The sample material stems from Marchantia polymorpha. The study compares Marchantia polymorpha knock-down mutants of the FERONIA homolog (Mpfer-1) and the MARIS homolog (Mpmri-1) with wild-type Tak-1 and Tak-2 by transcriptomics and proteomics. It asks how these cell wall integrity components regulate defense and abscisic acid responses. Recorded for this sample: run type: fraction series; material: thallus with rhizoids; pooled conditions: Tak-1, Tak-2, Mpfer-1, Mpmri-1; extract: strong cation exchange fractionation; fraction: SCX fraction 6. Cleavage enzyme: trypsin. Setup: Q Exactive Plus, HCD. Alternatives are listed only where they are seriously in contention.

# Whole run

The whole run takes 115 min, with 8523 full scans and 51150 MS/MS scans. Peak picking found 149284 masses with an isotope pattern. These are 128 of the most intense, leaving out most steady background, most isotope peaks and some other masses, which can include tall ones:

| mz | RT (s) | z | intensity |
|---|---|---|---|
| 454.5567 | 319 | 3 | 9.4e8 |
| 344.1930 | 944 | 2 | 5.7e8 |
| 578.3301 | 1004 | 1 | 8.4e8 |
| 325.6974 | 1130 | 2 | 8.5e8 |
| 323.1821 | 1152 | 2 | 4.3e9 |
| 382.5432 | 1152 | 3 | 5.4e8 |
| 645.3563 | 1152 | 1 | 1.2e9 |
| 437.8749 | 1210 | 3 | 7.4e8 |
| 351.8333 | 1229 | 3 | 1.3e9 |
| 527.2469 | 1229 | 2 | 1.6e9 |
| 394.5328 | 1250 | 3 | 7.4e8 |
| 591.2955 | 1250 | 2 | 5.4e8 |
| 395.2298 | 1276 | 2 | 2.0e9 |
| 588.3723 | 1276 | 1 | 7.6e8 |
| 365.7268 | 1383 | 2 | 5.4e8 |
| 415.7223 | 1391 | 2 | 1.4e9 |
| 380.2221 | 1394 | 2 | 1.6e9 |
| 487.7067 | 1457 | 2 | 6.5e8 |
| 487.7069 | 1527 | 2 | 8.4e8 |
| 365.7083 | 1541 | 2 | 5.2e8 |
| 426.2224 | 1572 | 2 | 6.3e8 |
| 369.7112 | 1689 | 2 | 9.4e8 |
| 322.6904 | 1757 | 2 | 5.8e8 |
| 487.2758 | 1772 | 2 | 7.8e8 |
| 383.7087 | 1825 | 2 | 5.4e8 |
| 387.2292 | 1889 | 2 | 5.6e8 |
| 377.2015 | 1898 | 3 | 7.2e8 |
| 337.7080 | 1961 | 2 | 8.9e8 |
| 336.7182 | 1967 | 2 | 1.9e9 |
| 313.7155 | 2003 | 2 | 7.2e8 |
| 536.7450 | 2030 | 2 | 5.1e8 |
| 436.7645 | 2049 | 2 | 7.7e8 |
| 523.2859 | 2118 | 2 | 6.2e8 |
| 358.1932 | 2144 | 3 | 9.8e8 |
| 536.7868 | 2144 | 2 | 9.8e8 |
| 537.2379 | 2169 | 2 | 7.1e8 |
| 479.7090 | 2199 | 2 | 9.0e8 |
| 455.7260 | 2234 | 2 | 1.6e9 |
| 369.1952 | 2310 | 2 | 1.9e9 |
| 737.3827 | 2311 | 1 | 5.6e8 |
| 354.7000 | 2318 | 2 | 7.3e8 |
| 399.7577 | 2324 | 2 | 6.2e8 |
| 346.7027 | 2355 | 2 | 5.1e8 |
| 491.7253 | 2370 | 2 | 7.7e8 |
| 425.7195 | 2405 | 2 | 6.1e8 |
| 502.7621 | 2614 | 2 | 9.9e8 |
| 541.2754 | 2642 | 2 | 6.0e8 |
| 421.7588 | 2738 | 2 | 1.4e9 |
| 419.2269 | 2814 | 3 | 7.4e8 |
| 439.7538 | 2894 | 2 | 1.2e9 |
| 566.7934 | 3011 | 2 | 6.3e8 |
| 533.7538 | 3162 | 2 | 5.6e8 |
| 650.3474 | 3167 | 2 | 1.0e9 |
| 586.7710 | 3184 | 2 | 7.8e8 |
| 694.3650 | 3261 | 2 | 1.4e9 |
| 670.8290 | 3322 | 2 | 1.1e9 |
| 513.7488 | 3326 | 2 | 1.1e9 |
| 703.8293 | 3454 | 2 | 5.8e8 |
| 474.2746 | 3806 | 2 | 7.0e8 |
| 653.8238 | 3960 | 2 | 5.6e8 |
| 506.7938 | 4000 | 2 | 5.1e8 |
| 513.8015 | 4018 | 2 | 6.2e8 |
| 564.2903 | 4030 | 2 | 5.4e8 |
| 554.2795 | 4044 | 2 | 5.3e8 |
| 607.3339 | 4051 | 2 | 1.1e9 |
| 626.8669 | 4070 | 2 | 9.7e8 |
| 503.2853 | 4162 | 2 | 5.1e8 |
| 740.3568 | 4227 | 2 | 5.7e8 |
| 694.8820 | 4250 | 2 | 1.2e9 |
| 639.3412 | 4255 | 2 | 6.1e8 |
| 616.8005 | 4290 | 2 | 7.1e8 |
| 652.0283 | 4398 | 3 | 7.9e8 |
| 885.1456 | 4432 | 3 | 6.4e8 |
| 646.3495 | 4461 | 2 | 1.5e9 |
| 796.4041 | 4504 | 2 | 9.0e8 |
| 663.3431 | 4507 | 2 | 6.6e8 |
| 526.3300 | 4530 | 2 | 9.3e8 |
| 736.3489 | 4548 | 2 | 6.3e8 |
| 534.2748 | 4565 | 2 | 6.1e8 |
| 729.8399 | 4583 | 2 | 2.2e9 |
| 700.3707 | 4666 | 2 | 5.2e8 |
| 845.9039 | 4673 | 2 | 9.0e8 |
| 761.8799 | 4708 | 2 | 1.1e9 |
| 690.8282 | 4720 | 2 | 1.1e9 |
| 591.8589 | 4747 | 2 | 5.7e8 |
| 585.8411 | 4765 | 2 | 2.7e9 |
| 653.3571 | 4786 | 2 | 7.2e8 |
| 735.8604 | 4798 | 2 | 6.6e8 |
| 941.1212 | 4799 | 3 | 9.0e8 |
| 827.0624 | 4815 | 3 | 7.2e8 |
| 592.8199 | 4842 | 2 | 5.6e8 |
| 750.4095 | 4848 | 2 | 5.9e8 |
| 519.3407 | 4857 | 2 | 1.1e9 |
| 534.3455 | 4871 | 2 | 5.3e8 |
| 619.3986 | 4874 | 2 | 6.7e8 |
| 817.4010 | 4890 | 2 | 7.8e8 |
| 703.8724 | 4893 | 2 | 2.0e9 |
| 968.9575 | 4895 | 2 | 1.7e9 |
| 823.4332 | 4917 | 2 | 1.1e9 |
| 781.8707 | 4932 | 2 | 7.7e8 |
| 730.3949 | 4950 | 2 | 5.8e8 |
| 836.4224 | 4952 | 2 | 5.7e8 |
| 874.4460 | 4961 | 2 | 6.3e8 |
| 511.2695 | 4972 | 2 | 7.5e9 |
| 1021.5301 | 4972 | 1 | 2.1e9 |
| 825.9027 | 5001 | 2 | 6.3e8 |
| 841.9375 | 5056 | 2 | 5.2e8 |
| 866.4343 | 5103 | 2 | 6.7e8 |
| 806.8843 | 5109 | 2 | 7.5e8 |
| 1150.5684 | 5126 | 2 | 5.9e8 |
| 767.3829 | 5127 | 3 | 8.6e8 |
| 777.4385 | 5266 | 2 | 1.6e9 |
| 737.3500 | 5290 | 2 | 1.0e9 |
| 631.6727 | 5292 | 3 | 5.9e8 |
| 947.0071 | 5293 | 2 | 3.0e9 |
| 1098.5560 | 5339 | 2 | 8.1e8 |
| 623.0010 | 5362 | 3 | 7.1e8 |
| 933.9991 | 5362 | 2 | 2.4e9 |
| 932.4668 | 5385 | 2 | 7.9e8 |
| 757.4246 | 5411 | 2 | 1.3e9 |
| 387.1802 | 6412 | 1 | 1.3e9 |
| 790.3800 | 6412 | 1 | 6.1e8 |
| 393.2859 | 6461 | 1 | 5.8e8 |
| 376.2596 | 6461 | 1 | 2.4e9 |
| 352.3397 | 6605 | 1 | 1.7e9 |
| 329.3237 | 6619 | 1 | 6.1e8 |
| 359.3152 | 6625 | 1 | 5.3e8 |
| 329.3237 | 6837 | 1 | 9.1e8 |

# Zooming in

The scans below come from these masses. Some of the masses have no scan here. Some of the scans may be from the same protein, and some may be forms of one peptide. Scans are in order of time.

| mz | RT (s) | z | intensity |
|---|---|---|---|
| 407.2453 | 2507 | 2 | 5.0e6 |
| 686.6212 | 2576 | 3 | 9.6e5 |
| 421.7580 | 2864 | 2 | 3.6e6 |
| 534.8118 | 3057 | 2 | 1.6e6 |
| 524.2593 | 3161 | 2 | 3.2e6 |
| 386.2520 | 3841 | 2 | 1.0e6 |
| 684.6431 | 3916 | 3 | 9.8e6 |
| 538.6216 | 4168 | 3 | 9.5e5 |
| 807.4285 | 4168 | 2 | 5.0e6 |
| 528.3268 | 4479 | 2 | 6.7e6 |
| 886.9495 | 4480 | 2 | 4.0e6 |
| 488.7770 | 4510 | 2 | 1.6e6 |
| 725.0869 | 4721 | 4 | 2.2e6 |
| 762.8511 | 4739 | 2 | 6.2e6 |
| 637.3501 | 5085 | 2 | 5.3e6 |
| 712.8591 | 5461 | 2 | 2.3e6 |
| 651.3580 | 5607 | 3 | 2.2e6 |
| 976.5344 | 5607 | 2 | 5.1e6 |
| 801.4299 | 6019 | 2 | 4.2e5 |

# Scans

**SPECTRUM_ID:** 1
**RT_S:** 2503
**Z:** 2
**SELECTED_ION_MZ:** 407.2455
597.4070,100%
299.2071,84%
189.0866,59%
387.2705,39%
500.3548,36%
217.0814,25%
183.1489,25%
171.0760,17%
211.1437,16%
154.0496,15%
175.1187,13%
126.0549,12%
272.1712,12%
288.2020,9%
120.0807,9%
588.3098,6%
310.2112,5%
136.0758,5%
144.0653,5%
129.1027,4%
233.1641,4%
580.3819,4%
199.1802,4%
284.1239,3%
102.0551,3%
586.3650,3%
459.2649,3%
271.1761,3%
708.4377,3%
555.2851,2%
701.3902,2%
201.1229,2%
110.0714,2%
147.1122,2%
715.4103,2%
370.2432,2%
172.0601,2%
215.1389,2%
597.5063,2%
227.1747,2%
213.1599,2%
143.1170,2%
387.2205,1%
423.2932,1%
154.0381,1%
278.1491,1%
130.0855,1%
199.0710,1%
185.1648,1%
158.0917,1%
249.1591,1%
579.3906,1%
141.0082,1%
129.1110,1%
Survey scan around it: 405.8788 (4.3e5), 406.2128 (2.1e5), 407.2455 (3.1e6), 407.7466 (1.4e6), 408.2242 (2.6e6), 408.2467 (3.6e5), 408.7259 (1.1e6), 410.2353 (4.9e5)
First choice: SEPLVIR
Certainty: 0.99
Ion assignments:
102.0551 Imm-E
158.0917 y1-NH3
175.1187 y1
183.1489 internal PL-CO
185.1648 internal LV-CO
189.0866 a2
199.0710 b2-H2O
211.1437 internal PL
213.1599 internal LV
217.0814 b2
271.1761 y2-NH3
288.2020 y2
299.2071 y5++
310.2112 internal PLV
370.2432 y3-NH3
387.2705 y3
423.2932 internal PLVI
500.3548 y4
580.3819 y5-NH3
597.4070 y5
708.4377 y6-H2O

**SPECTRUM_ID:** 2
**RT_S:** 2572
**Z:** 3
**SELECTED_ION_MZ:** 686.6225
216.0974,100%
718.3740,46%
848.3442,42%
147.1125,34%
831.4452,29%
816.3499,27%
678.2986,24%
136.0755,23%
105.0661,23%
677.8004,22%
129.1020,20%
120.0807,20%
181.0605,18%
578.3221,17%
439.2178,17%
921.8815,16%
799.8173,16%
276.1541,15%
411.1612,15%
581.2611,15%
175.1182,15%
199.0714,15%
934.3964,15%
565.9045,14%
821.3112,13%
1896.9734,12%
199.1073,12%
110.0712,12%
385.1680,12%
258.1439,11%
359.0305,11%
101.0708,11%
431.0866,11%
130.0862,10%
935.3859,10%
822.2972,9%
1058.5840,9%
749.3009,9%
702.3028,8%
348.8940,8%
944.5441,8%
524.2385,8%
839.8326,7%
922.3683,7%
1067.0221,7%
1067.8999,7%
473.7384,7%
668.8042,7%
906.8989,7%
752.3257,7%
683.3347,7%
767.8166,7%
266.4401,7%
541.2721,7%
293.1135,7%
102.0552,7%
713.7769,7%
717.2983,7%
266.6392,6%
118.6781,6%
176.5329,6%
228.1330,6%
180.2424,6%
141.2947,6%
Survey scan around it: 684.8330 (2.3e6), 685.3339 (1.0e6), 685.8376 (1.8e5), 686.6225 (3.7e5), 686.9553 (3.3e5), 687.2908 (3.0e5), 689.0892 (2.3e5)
First choice: SQFPTADM[+15.9949]NGGSFHSDSEK
Certainty: 0.90
Ion assignments:
101.0708 Imm-Q
102.0552 Imm-E
110.0712 Imm-H
120.0807 Imm-F
129.1020 y1-H2O
130.0862 y1-NH3
147.1125 y1
199.0714 b2-NH3
216.0974 b2
258.1439 y2-H2O
276.1541 y2
385.1680 internal PTAD
565.9045 y16+++
702.3028 y6
713.7769 y13++
717.2983 y14-CH4SO++
749.3009 y14++
767.8166 y15-CH4SO++
799.8173 y15++
839.8326 b16-NH3++
848.3442 b16++
921.8815 y17++
Probably mixed in: GAGQNIIPSSTGAAK (2+, m/z 686.37): b6 541.2721, y8 718.3740, y10 944.5441, y11 1058.5840

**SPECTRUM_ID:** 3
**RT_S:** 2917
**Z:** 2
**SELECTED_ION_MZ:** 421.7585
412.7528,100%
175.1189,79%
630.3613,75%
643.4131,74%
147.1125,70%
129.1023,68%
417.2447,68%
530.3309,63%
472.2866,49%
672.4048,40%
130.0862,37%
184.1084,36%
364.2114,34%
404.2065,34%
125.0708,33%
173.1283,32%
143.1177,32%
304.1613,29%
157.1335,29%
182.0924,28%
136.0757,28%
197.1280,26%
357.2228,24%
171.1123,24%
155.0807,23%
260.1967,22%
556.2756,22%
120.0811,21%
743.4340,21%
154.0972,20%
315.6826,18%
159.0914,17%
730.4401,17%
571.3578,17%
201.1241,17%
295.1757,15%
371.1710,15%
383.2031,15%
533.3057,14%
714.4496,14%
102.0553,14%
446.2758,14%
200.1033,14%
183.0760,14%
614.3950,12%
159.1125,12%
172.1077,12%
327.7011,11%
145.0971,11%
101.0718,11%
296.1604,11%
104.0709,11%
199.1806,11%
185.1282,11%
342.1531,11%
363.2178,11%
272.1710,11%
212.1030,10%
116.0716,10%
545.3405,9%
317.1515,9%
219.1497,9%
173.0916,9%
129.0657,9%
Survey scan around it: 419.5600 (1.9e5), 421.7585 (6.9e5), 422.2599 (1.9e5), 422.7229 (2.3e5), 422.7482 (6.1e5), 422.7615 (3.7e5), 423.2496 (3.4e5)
First choice: QALLLER
Certainty: 0.99
Ion assignments:
101.0718 a1
102.0553 Imm-E
172.1077 a2
175.1189 y1
182.0924 b2-H2O
183.0760 b2-NH3
200.1033 b2
295.1757 b3-H2O
296.1604 b3-NH3
304.1613 y2
412.7528 parent-H2O++
417.2447 y3
530.3309 y4
643.4131 y5
714.4496 y6

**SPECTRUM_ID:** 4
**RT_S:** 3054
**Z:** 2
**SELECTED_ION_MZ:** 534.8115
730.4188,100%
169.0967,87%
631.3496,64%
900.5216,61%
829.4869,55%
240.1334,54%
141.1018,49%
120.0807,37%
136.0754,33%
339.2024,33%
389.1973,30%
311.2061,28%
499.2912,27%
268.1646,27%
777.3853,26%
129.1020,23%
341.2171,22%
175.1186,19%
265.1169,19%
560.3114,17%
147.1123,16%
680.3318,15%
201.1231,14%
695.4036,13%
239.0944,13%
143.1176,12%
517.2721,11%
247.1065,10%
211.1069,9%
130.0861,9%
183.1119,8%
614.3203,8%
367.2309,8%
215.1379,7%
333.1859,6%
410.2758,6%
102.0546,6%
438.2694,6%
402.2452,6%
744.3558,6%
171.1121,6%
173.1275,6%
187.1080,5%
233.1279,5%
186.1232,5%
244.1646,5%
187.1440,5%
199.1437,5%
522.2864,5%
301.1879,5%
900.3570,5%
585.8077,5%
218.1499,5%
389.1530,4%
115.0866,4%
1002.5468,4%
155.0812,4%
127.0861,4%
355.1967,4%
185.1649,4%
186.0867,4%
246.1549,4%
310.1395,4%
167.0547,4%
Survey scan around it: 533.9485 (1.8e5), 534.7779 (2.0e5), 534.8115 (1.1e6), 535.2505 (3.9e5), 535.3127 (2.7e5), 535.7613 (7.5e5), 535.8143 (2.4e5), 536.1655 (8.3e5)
First choice: APAVVANLSAR
Certainty: 0.99
Ion assignments:
141.1018 a2
143.1176 internal AV-CO
169.0967 b2
171.1121 internal AV
173.1275 internal LS-CO
175.1186 y1
183.1119 internal LS-H2O
186.0867 internal AN
199.1437 internal VV
201.1231 internal LS
240.1334 b3
246.1549 y2
268.1646 internal PAV
311.2061 a4
333.1859 y3
339.2024 b4
341.2171 internal AVVA
367.2309 internal PAVV
410.2758 a5
438.2694 b5
499.2912 y10++
560.3114 y5
614.3203 y6-NH3
631.3496 y6
730.4188 y7
829.4869 y8
900.5216 y9

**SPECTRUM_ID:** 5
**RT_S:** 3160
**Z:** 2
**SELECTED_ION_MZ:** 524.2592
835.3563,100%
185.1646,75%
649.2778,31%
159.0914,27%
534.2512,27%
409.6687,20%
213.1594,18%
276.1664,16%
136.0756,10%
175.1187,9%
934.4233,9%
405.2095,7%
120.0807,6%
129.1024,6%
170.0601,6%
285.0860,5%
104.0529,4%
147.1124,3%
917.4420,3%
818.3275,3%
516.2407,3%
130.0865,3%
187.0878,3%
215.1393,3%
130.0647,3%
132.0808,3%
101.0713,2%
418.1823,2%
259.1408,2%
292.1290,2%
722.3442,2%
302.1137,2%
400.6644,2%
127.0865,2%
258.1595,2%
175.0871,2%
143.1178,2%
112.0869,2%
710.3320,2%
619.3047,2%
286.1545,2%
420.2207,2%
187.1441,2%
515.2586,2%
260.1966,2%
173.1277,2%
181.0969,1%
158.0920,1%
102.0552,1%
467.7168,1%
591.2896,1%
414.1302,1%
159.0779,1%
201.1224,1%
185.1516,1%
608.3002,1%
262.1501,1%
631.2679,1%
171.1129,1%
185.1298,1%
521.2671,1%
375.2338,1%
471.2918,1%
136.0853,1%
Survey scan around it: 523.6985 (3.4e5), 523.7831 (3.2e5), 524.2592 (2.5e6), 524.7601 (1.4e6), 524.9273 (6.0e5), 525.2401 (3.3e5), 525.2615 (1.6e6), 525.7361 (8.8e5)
First choice: LVWDEETR
Certainty: 0.99
Ion assignments:
102.0552 Imm-E
112.0869 Imm-R-NH3
158.0920 y1-NH3
159.0914 Imm-W
175.1187 y1
185.1646 a2
213.1594 b2
258.1595 internal VW-CO
259.1408 y2-NH3
276.1664 y2
286.1545 internal VW
302.1137 internal WD
405.2095 y3
409.6687 y6-NH3++
418.1823 y6++
467.7168 y7++
515.2586 parent-H2O++
516.2407 y4-H2O
534.2512 y4
631.2679 y5-H2O
649.2778 y5
818.3275 y6-NH3
835.3563 y6
934.4233 y7

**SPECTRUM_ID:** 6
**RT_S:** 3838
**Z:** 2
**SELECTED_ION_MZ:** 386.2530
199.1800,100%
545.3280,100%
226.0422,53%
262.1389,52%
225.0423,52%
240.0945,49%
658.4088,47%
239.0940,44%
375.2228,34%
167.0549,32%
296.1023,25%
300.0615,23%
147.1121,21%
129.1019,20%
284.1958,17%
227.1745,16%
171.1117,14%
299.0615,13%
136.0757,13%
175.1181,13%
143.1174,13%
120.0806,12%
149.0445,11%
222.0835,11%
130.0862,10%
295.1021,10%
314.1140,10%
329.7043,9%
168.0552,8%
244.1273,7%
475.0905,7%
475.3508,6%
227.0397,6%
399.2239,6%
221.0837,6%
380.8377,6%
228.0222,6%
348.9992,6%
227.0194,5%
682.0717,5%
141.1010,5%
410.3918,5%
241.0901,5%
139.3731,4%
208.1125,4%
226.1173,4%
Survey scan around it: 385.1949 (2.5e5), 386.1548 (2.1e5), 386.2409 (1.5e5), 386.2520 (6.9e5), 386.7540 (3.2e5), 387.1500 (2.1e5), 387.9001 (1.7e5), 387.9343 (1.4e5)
First choice: LLGIIDK
Certainty: 0.95
Ion assignments:
129.1019 y1-H2O
130.0862 y1-NH3
143.1174 internal LG-CO
147.1121 y1
171.1117 internal LG
199.1800 a2
227.1745 b2
244.1273 y2-H2O
262.1389 y2
284.1958 b3
375.2228 y3
399.2239 internal GIID
545.3280 y5
658.4088 y6

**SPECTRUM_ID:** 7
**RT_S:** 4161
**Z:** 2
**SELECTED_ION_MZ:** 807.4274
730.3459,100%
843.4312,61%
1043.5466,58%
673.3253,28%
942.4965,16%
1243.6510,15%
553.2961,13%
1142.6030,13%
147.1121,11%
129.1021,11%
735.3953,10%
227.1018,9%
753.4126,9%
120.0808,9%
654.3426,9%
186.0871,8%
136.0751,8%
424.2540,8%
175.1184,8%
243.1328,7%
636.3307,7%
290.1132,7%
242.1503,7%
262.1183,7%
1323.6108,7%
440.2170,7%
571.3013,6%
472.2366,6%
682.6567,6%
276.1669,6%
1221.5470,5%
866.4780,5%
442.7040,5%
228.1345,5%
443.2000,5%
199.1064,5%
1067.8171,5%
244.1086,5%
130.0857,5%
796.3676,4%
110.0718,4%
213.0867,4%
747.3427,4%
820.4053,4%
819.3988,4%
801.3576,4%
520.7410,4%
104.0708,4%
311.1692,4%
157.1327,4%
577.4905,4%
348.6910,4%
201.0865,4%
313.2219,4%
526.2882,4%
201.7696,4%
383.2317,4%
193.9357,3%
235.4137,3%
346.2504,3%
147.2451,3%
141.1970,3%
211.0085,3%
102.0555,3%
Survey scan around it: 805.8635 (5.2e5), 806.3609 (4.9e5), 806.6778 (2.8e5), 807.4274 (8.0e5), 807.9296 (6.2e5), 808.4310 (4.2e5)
First choice: GAIETVTVLGPNGETR
Certainty: 0.99
Ion assignments:
102.0555 Imm-E
175.1184 y1
242.1503 b3
243.1328 internal IE
276.1669 y2
472.2366 b5
553.2961 b6-H2O
571.3013 b6
654.3426 b7-H2O
673.3253 y6
730.3459 y7
753.4126 b8-H2O
843.4312 y8
942.4965 y9
1043.5466 y10
1142.6030 y11
1243.6510 y12

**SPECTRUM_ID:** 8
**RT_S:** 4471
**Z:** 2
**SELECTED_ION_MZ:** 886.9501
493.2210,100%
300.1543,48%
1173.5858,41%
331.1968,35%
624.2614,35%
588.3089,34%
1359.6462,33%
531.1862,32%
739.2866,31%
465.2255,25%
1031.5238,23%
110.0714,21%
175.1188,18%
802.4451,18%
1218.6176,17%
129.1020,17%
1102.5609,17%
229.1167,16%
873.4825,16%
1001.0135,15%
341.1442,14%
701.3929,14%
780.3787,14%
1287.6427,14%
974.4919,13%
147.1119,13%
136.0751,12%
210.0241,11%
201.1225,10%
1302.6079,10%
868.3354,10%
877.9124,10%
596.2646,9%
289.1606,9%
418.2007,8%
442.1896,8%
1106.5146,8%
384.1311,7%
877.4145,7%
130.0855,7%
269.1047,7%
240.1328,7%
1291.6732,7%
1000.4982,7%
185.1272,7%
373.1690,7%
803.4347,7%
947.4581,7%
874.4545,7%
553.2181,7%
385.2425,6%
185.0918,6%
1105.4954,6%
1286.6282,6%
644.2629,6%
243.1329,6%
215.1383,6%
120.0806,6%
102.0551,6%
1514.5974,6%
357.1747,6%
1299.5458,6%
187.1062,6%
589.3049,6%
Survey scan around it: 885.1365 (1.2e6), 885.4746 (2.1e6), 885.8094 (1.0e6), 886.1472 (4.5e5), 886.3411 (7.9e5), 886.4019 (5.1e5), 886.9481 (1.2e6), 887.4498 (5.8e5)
First choice: SVADLNAAGPTGSATVWR
Certainty: 0.90
Ion assignments:
175.1188 y1
187.1062 b2
240.1328 b3-H2O
373.1690 b4
974.4919 y9
1031.5238 y10
1102.5609 y11
1173.5858 y12
1287.6427 y13
Probably mixed in: LDALGEGNEATIGLENR (2+, m/z 886.44): b2 229.1167, y2 289.1606, b3 300.1543, y3 418.2007, y5 588.3089, y6 701.3929, y13 1359.6462

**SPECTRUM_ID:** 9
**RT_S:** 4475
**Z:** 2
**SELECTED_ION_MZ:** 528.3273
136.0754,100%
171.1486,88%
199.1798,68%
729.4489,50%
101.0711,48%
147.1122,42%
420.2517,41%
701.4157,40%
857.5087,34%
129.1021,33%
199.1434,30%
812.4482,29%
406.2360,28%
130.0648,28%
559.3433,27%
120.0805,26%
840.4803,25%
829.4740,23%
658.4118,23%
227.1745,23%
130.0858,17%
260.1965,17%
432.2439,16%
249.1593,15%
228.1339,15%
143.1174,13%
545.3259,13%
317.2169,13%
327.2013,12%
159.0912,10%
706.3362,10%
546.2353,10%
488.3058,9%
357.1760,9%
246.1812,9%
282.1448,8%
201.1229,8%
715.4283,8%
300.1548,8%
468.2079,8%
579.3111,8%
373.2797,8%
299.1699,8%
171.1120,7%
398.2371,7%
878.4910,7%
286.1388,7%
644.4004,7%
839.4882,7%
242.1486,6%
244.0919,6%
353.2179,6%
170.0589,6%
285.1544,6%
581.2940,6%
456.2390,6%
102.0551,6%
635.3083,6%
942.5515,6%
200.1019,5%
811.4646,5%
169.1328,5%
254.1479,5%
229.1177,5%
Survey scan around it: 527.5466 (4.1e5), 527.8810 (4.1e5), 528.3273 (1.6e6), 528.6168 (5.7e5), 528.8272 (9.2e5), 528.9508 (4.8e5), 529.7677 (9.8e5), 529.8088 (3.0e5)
First choice: VVQAVADILK
Certainty: 0.99
Ion assignments:
101.0711 Imm-Q
129.1021 y1-H2O
130.0858 y1-NH3
147.1122 y1
171.1486 a2
199.1434 b2
242.1486 internal AVA
260.1965 y2
286.1388 internal VAD
299.1699 internal VQA
300.1548 internal ADI
327.2013 b3
357.1760 internal AVAD
373.2797 y3
398.2371 b4
420.2517 y8-H2O++
488.3058 y4
559.3433 y5
658.4118 y6
729.4489 y7
839.4882 y8-H2O
840.4803 y8-NH3
857.5087 y8

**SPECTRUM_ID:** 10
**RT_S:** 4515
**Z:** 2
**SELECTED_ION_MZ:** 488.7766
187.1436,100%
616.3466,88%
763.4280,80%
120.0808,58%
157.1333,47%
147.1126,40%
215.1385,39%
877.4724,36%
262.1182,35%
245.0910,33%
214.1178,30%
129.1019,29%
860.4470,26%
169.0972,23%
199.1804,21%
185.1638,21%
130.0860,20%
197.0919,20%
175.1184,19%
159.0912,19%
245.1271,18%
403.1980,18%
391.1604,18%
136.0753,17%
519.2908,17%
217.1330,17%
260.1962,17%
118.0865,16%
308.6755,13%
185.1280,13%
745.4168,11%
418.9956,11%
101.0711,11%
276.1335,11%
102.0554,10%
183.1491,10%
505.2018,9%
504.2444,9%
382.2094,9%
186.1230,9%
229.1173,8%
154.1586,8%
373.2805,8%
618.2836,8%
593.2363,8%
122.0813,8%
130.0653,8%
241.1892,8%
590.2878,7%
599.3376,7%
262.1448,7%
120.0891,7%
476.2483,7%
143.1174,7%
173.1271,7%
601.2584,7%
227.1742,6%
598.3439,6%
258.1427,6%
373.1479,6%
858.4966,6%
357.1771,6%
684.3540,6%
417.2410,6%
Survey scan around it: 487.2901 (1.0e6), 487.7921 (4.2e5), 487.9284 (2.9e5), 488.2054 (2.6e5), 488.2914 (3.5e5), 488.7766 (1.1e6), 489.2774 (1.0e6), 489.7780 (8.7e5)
First choice: VNFQDIIK
Certainty: 0.85
Ion assignments:
101.0711 Imm-Q
120.0808 Imm-F
129.1019 y1-H2O
130.0860 y1-NH3
147.1126 y1
186.1230 a2
197.0919 b2-NH3
214.1178 b2
260.1962 y2
357.1771 internal QDI
373.2805 y3
391.1604 internal FQD
504.2444 internal FQDI
505.2018 internal NFQD
599.3376 y5-NH3
745.4168 y6-H2O
763.4280 y6
860.4470 y7-NH3
877.4724 y7

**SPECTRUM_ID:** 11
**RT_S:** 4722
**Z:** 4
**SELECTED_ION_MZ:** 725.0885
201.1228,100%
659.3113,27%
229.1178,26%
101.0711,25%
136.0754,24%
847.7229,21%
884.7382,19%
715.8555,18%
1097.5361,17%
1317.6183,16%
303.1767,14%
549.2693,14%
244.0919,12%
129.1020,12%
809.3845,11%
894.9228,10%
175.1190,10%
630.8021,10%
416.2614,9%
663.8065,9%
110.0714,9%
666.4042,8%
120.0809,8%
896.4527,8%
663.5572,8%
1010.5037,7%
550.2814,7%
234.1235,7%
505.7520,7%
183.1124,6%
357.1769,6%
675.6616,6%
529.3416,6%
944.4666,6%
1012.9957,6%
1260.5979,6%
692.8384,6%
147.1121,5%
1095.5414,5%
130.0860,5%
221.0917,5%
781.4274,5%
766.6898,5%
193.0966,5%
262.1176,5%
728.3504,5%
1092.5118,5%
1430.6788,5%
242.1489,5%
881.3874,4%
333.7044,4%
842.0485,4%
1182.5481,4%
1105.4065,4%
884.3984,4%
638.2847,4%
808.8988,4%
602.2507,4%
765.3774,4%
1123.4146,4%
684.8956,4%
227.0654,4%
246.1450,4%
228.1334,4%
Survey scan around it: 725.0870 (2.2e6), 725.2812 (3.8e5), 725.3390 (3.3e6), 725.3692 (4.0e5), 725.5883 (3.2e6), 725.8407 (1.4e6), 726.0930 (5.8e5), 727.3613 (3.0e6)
First choice: DLQDGADSAHVGDSVLGYSNDDHLLGAR
Certainty: 0.99
Ion assignments:
101.0711 Imm-Q
110.0714 Imm-H
136.0754 Imm-Y
175.1190 y1
193.0966 internal GY-CO
201.1228 a2
221.0917 internal GY
229.1178 b2
242.1489 internal LQ
244.0919 internal QD
303.1767 y3
333.7044 y6++
357.1769 b3
416.2614 y4
505.7520 y9++
529.3416 y5
549.2693 y10++
630.8021 y11++
659.3113 y12++
666.4042 y6
675.6616 y19+++
715.8555 y13++
728.3504 y21+++
765.3774 y14++
766.6898 y22+++
781.4274 y7
808.8988 y15++
809.3845 y24+++
847.7229 y25+++
884.7382 b26+++
894.9228 y17++
896.4527 y8
944.4666 y18++
1010.5037 y9
1012.9957 y19++
1097.5361 y10
1260.5979 y11
1317.6183 y12
1430.6788 y13

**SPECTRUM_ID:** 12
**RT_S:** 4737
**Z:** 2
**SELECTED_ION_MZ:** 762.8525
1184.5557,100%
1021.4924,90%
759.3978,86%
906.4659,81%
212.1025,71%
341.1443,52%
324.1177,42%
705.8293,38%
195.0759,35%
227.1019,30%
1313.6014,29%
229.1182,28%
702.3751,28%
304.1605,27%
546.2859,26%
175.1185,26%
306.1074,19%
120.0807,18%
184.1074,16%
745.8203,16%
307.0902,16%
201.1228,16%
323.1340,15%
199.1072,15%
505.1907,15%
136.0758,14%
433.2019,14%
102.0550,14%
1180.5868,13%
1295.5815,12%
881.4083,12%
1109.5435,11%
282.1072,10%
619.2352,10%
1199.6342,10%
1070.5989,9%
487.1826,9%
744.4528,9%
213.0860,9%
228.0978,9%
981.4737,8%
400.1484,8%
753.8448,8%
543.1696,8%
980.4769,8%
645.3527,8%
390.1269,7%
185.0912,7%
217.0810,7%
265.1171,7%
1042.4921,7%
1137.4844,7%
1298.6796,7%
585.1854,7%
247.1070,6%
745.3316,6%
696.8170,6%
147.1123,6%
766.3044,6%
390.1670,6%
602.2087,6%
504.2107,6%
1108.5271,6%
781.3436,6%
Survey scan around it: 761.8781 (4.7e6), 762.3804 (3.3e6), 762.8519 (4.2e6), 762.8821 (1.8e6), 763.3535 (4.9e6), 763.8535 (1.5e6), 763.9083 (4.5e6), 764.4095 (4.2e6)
First choice: NPEYDFGGVLEER
Certainty: 0.99
Ion assignments:
102.0550 Imm-E
120.0807 Imm-F
136.0758 Imm-Y
175.1185 y1
184.1074 a2
195.0759 b2-NH3
199.1072 internal PE-CO
212.1025 b2
227.1019 internal PE
304.1605 y2
323.1340 b3-H2O
324.1177 b3-NH3
341.1443 b3
390.1670 internal PEY
433.2019 y3
487.1826 b4-NH3
504.2107 b4
505.1907 internal PEYD
546.2859 y4
602.2087 b5-NH3
619.2352 b5
645.3527 y5
696.8170 y12-H2O++
702.3751 y6
705.8293 y12++
753.8448 parent-H2O++
759.3978 y7
766.3044 b6
906.4659 y8
1021.4924 y9
1184.5557 y10
1295.5815 y11-H2O
1313.6014 y11

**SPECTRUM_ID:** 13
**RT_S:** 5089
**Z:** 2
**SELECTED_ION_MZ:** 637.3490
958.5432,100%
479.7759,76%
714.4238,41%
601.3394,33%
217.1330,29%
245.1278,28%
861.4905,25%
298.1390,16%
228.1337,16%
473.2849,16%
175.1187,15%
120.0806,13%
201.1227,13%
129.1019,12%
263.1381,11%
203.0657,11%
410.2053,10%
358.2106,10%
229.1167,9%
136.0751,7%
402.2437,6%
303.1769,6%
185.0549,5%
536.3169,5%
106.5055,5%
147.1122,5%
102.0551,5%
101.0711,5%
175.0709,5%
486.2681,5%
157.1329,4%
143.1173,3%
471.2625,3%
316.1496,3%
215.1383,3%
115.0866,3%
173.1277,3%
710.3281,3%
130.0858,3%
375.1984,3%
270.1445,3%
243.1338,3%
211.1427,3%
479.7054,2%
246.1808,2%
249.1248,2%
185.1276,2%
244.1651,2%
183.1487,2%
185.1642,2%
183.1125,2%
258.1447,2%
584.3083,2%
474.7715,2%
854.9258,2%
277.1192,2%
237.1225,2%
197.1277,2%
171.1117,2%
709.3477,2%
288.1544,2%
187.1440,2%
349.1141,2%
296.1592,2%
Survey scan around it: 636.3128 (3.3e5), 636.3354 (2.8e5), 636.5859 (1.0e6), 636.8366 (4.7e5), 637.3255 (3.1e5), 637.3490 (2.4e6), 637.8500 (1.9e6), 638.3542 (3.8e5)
First choice: DSLPFLQAVQR
Certainty: 0.99
Ion assignments:
101.0711 Imm-Q
120.0806 Imm-F
143.1173 internal AV-CO
171.1117 internal AV
173.1277 internal SL-CO
175.0709 a2
175.1187 y1
183.1125 internal SL-H2O
183.1487 internal LP-CO
185.0549 b2-H2O
201.1227 internal SL
203.0657 b2
211.1427 internal LP
217.1330 internal PF-CO
228.1337 internal VQ
245.1278 internal PF
288.1544 a3
298.1390 b3-H2O
303.1769 y2
316.1496 b3
358.2106 internal LPF
402.2437 y3
471.2625 y8-NH3++
473.2849 y4
479.7759 y8++
486.2681 internal PFLQ
536.3169 y9++
584.3083 y5-NH3
601.3394 y5
714.4238 y6
861.4905 y7
958.5432 y8

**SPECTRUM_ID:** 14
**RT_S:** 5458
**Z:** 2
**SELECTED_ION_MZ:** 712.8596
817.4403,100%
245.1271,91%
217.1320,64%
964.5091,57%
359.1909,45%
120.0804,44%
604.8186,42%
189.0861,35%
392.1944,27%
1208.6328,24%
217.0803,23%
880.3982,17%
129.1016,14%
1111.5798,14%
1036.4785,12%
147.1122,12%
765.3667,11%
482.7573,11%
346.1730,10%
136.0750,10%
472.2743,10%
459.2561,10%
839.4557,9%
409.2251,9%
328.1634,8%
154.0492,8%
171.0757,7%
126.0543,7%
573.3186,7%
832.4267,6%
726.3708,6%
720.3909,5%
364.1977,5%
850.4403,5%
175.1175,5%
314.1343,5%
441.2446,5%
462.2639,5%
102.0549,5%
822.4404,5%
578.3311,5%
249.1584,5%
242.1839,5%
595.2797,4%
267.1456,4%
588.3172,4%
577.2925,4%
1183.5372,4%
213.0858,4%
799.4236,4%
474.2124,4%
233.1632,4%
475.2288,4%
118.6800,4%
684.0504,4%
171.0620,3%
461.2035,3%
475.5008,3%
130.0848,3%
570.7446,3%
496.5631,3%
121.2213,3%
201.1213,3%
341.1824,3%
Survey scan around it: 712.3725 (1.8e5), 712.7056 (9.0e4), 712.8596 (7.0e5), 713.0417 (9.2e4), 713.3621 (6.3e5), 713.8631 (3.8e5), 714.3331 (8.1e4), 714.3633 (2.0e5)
First choice: SEPFFPFTLPDK
Certainty: 0.99
Ion assignments:
102.0549 Imm-E
120.0804 Imm-F
129.1016 y1-H2O
130.0848 y1-NH3
147.1122 y1
189.0861 a2
213.0858 internal PD
217.0803 b2
217.1320 internal PF-CO
245.1271 internal PF
314.1343 b3
328.1634 internal PFT-H2O
341.1824 y3-H2O
346.1730 internal PFT
359.1909 y3
392.1944 internal PFF
409.2251 y7++
459.2561 internal PFTL
461.2035 b4
472.2743 y4
482.7573 y8++
573.3186 y5
604.8186 y10++
720.3909 y6
799.4236 y7-H2O
817.4403 y7
964.5091 y8
1111.5798 y9
1208.6328 y10
Probably mixed in: LGAQAGDLILFGVDSTDTVSR (3+, m/z 712.37): y1 175.1175, b5 441.2446, y4 462.2639, y5 577.2925, b8 726.3708, y7 765.3667, b9 839.4557, y8 880.3982

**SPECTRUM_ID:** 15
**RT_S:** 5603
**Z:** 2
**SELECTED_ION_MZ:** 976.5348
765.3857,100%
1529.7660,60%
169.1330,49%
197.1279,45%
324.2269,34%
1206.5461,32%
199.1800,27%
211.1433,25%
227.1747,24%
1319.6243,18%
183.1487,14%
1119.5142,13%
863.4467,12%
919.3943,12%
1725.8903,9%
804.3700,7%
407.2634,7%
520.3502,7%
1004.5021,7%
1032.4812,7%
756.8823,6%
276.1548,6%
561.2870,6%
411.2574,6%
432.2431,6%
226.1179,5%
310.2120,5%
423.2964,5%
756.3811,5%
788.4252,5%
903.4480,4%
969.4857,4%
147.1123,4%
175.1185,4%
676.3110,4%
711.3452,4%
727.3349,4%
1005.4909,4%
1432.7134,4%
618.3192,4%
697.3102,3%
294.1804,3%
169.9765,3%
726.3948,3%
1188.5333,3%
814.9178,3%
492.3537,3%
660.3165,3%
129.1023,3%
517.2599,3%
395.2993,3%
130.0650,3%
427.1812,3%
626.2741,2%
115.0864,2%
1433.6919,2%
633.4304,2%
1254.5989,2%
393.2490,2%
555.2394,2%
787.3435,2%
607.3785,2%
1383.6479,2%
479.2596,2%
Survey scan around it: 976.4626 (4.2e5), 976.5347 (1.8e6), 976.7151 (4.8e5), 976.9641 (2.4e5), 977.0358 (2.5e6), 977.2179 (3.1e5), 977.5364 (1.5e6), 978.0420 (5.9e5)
First choice: LIPVPLLSSLDQDEGVEK
Certainty: 0.99
Ion assignments:
129.1023 y1-H2O
147.1123 y1
169.1330 internal PV-CO
183.1487 internal IP-CO
197.1279 internal PV
199.1800 a2
211.1433 internal IP
227.1747 b2
276.1548 y2
294.1804 internal PVP
310.2120 internal IPV
324.2269 b3
395.2993 a4
407.2634 internal IPVP
411.2574 internal PLLS
423.2964 b4
432.2431 y4
492.3537 a5
520.3502 b5
561.2870 y5
607.3785 internal PVPLLS
633.4304 b6
660.3165 y12++
676.3110 y6
756.3811 y14-H2O++
756.8823 y14-H2O++ iso1
765.3857 y14++
787.3435 y7-NH3
804.3700 y7
814.9178 y15++
863.4467 y16++
919.3943 y8
1032.4812 y9
1119.5142 y10
1188.5333 y11-H2O
1206.5461 y11
1319.6243 y12
1432.7134 y13
1529.7660 y14
1725.8903 y16

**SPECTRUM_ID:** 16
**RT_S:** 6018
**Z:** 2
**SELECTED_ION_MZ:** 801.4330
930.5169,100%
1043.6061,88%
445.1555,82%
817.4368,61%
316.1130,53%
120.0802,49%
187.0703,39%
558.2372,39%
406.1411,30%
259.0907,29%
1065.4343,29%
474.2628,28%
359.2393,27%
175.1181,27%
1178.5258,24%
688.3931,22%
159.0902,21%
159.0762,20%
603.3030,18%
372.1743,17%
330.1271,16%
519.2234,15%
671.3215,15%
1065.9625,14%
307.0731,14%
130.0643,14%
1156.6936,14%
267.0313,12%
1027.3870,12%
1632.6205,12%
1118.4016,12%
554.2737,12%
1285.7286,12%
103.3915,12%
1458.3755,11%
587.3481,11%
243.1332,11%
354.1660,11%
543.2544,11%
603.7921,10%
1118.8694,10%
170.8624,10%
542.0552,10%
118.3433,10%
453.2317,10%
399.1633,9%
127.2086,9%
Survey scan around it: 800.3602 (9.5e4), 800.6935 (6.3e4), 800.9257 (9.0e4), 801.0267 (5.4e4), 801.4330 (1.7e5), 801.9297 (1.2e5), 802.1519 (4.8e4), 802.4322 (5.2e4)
First choice: DAEEILIETLDALR with an M+1 precursor
Certainty: 0.90
Ion assignments:
159.0762 a2
175.1181 y1
187.0703 b2
243.1332 internal EI
259.0907 internal EE
316.1130 b3
330.1271 internal AEE
354.1660 internal EEI-H2O
359.2393 y3
372.1743 internal EEI
445.1555 b4
474.2628 y4
558.2372 b5
587.3481 y5
671.3215 b6
688.3931 y6
817.4368 y7
930.5169 y8
1043.6061 y9
1156.6936 y10
1285.7286 y11

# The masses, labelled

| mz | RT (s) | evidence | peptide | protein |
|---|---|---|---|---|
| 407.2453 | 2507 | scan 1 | SEPLVIR | DnaJ homologue subfamily C GRV2/DNAJC13 N-terminal domain-containing protein (A0A176WCD4) |
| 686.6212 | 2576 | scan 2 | SQFPTADM[+15.9949]NGGSFHSDSEK | DnaJ homologue subfamily C GRV2/DNAJC13 N-terminal domain-containing protein (A0A176WCD4) |
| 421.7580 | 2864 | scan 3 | QALLLER | DnaJ homologue subfamily C GRV2/DNAJC13 N-terminal domain-containing protein (A0A176WCD4) |
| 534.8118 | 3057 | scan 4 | APAVVANLSAR | Uncharacterized protein (A0A176W2B1) |
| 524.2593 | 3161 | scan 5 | LVWDEETR | DnaJ homologue subfamily C GRV2/DNAJC13 N-terminal domain-containing protein (A0A176WCD4) |
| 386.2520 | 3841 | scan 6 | LLGIIDK | Uncharacterized protein (A0A176W2B1) |
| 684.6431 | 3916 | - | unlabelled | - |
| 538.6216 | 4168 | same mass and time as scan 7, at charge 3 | GAIETVTVLGPNGETR | DnaJ homologue subfamily C GRV2/DNAJC13 N-terminal domain-containing protein (A0A176WCD4) |
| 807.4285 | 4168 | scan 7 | GAIETVTVLGPNGETR | DnaJ homologue subfamily C GRV2/DNAJC13 N-terminal domain-containing protein (A0A176WCD4) |
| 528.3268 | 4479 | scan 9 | VVQAVADILK | DnaJ homologue subfamily C GRV2/DNAJC13 N-terminal domain-containing protein (A0A176WCD4) |
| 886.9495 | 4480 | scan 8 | SVADLNAAGPTGSATVWR | DnaJ homologue subfamily C GRV2/DNAJC13 N-terminal domain-containing protein (A0A176WCD4) |
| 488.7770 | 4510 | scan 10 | VNFQDIIK | DnaJ homologue subfamily C GRV2/DNAJC13 N-terminal domain-containing protein (A0A176WCD4) |
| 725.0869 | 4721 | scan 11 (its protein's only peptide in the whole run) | DLQDGADSAHVGDSVLGYSNDDHLLGAR | BHLH domain-containing protein (A0A176VEA5) (rests on one peptide) |
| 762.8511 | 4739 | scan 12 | NPEYDFGGVLEER | DnaJ homologue subfamily C GRV2/DNAJC13 N-terminal domain-containing protein (A0A176WCD4) |
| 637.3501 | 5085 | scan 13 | DSLPFLQAVQR | DnaJ homologue subfamily C GRV2/DNAJC13 N-terminal domain-containing protein (A0A176WCD4) |
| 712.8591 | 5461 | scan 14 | SEPFFPFTLPDK | DnaJ homologue subfamily C GRV2/DNAJC13 N-terminal domain-containing protein (A0A176WCD4) |
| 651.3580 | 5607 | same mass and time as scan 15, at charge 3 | LIPVPLLSSLDQDEGVEK | DnaJ homologue subfamily C GRV2/DNAJC13 N-terminal domain-containing protein (A0A176WCD4) |
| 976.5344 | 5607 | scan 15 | LIPVPLLSSLDQDEGVEK | DnaJ homologue subfamily C GRV2/DNAJC13 N-terminal domain-containing protein (A0A176WCD4) |
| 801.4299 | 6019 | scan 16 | DAEEILIETLDALR with an M+1 precursor | DnaJ homologue subfamily C GRV2/DNAJC13 N-terminal domain-containing protein (A0A176WCD4) |

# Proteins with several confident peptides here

- Scans 1, 2, 3, 5, 7, 8, 9, 10, 12, 13, 14, 15 and 16: 13 peptides of DnaJ homologue subfamily C GRV2/DNAJC13 N-terminal domain-containing protein (AXG93_857s1430, A0A176WCD4). These scans cover residues 152-159, 185-195, 329-340, 393-402, 913-928, 1226-1243, 1256-1262, 1500-1517, 1726-1739, 1878-1884, 1918-1925, 2005-2017 and 2390-2408 of its 2974 residues.
- Scans 4 and 6: 2 peptides of Uncharacterized protein (AXG93_4009s1180, A0A176W2B1). These scans cover residues 204-214 and 291-297 of its 316 residues.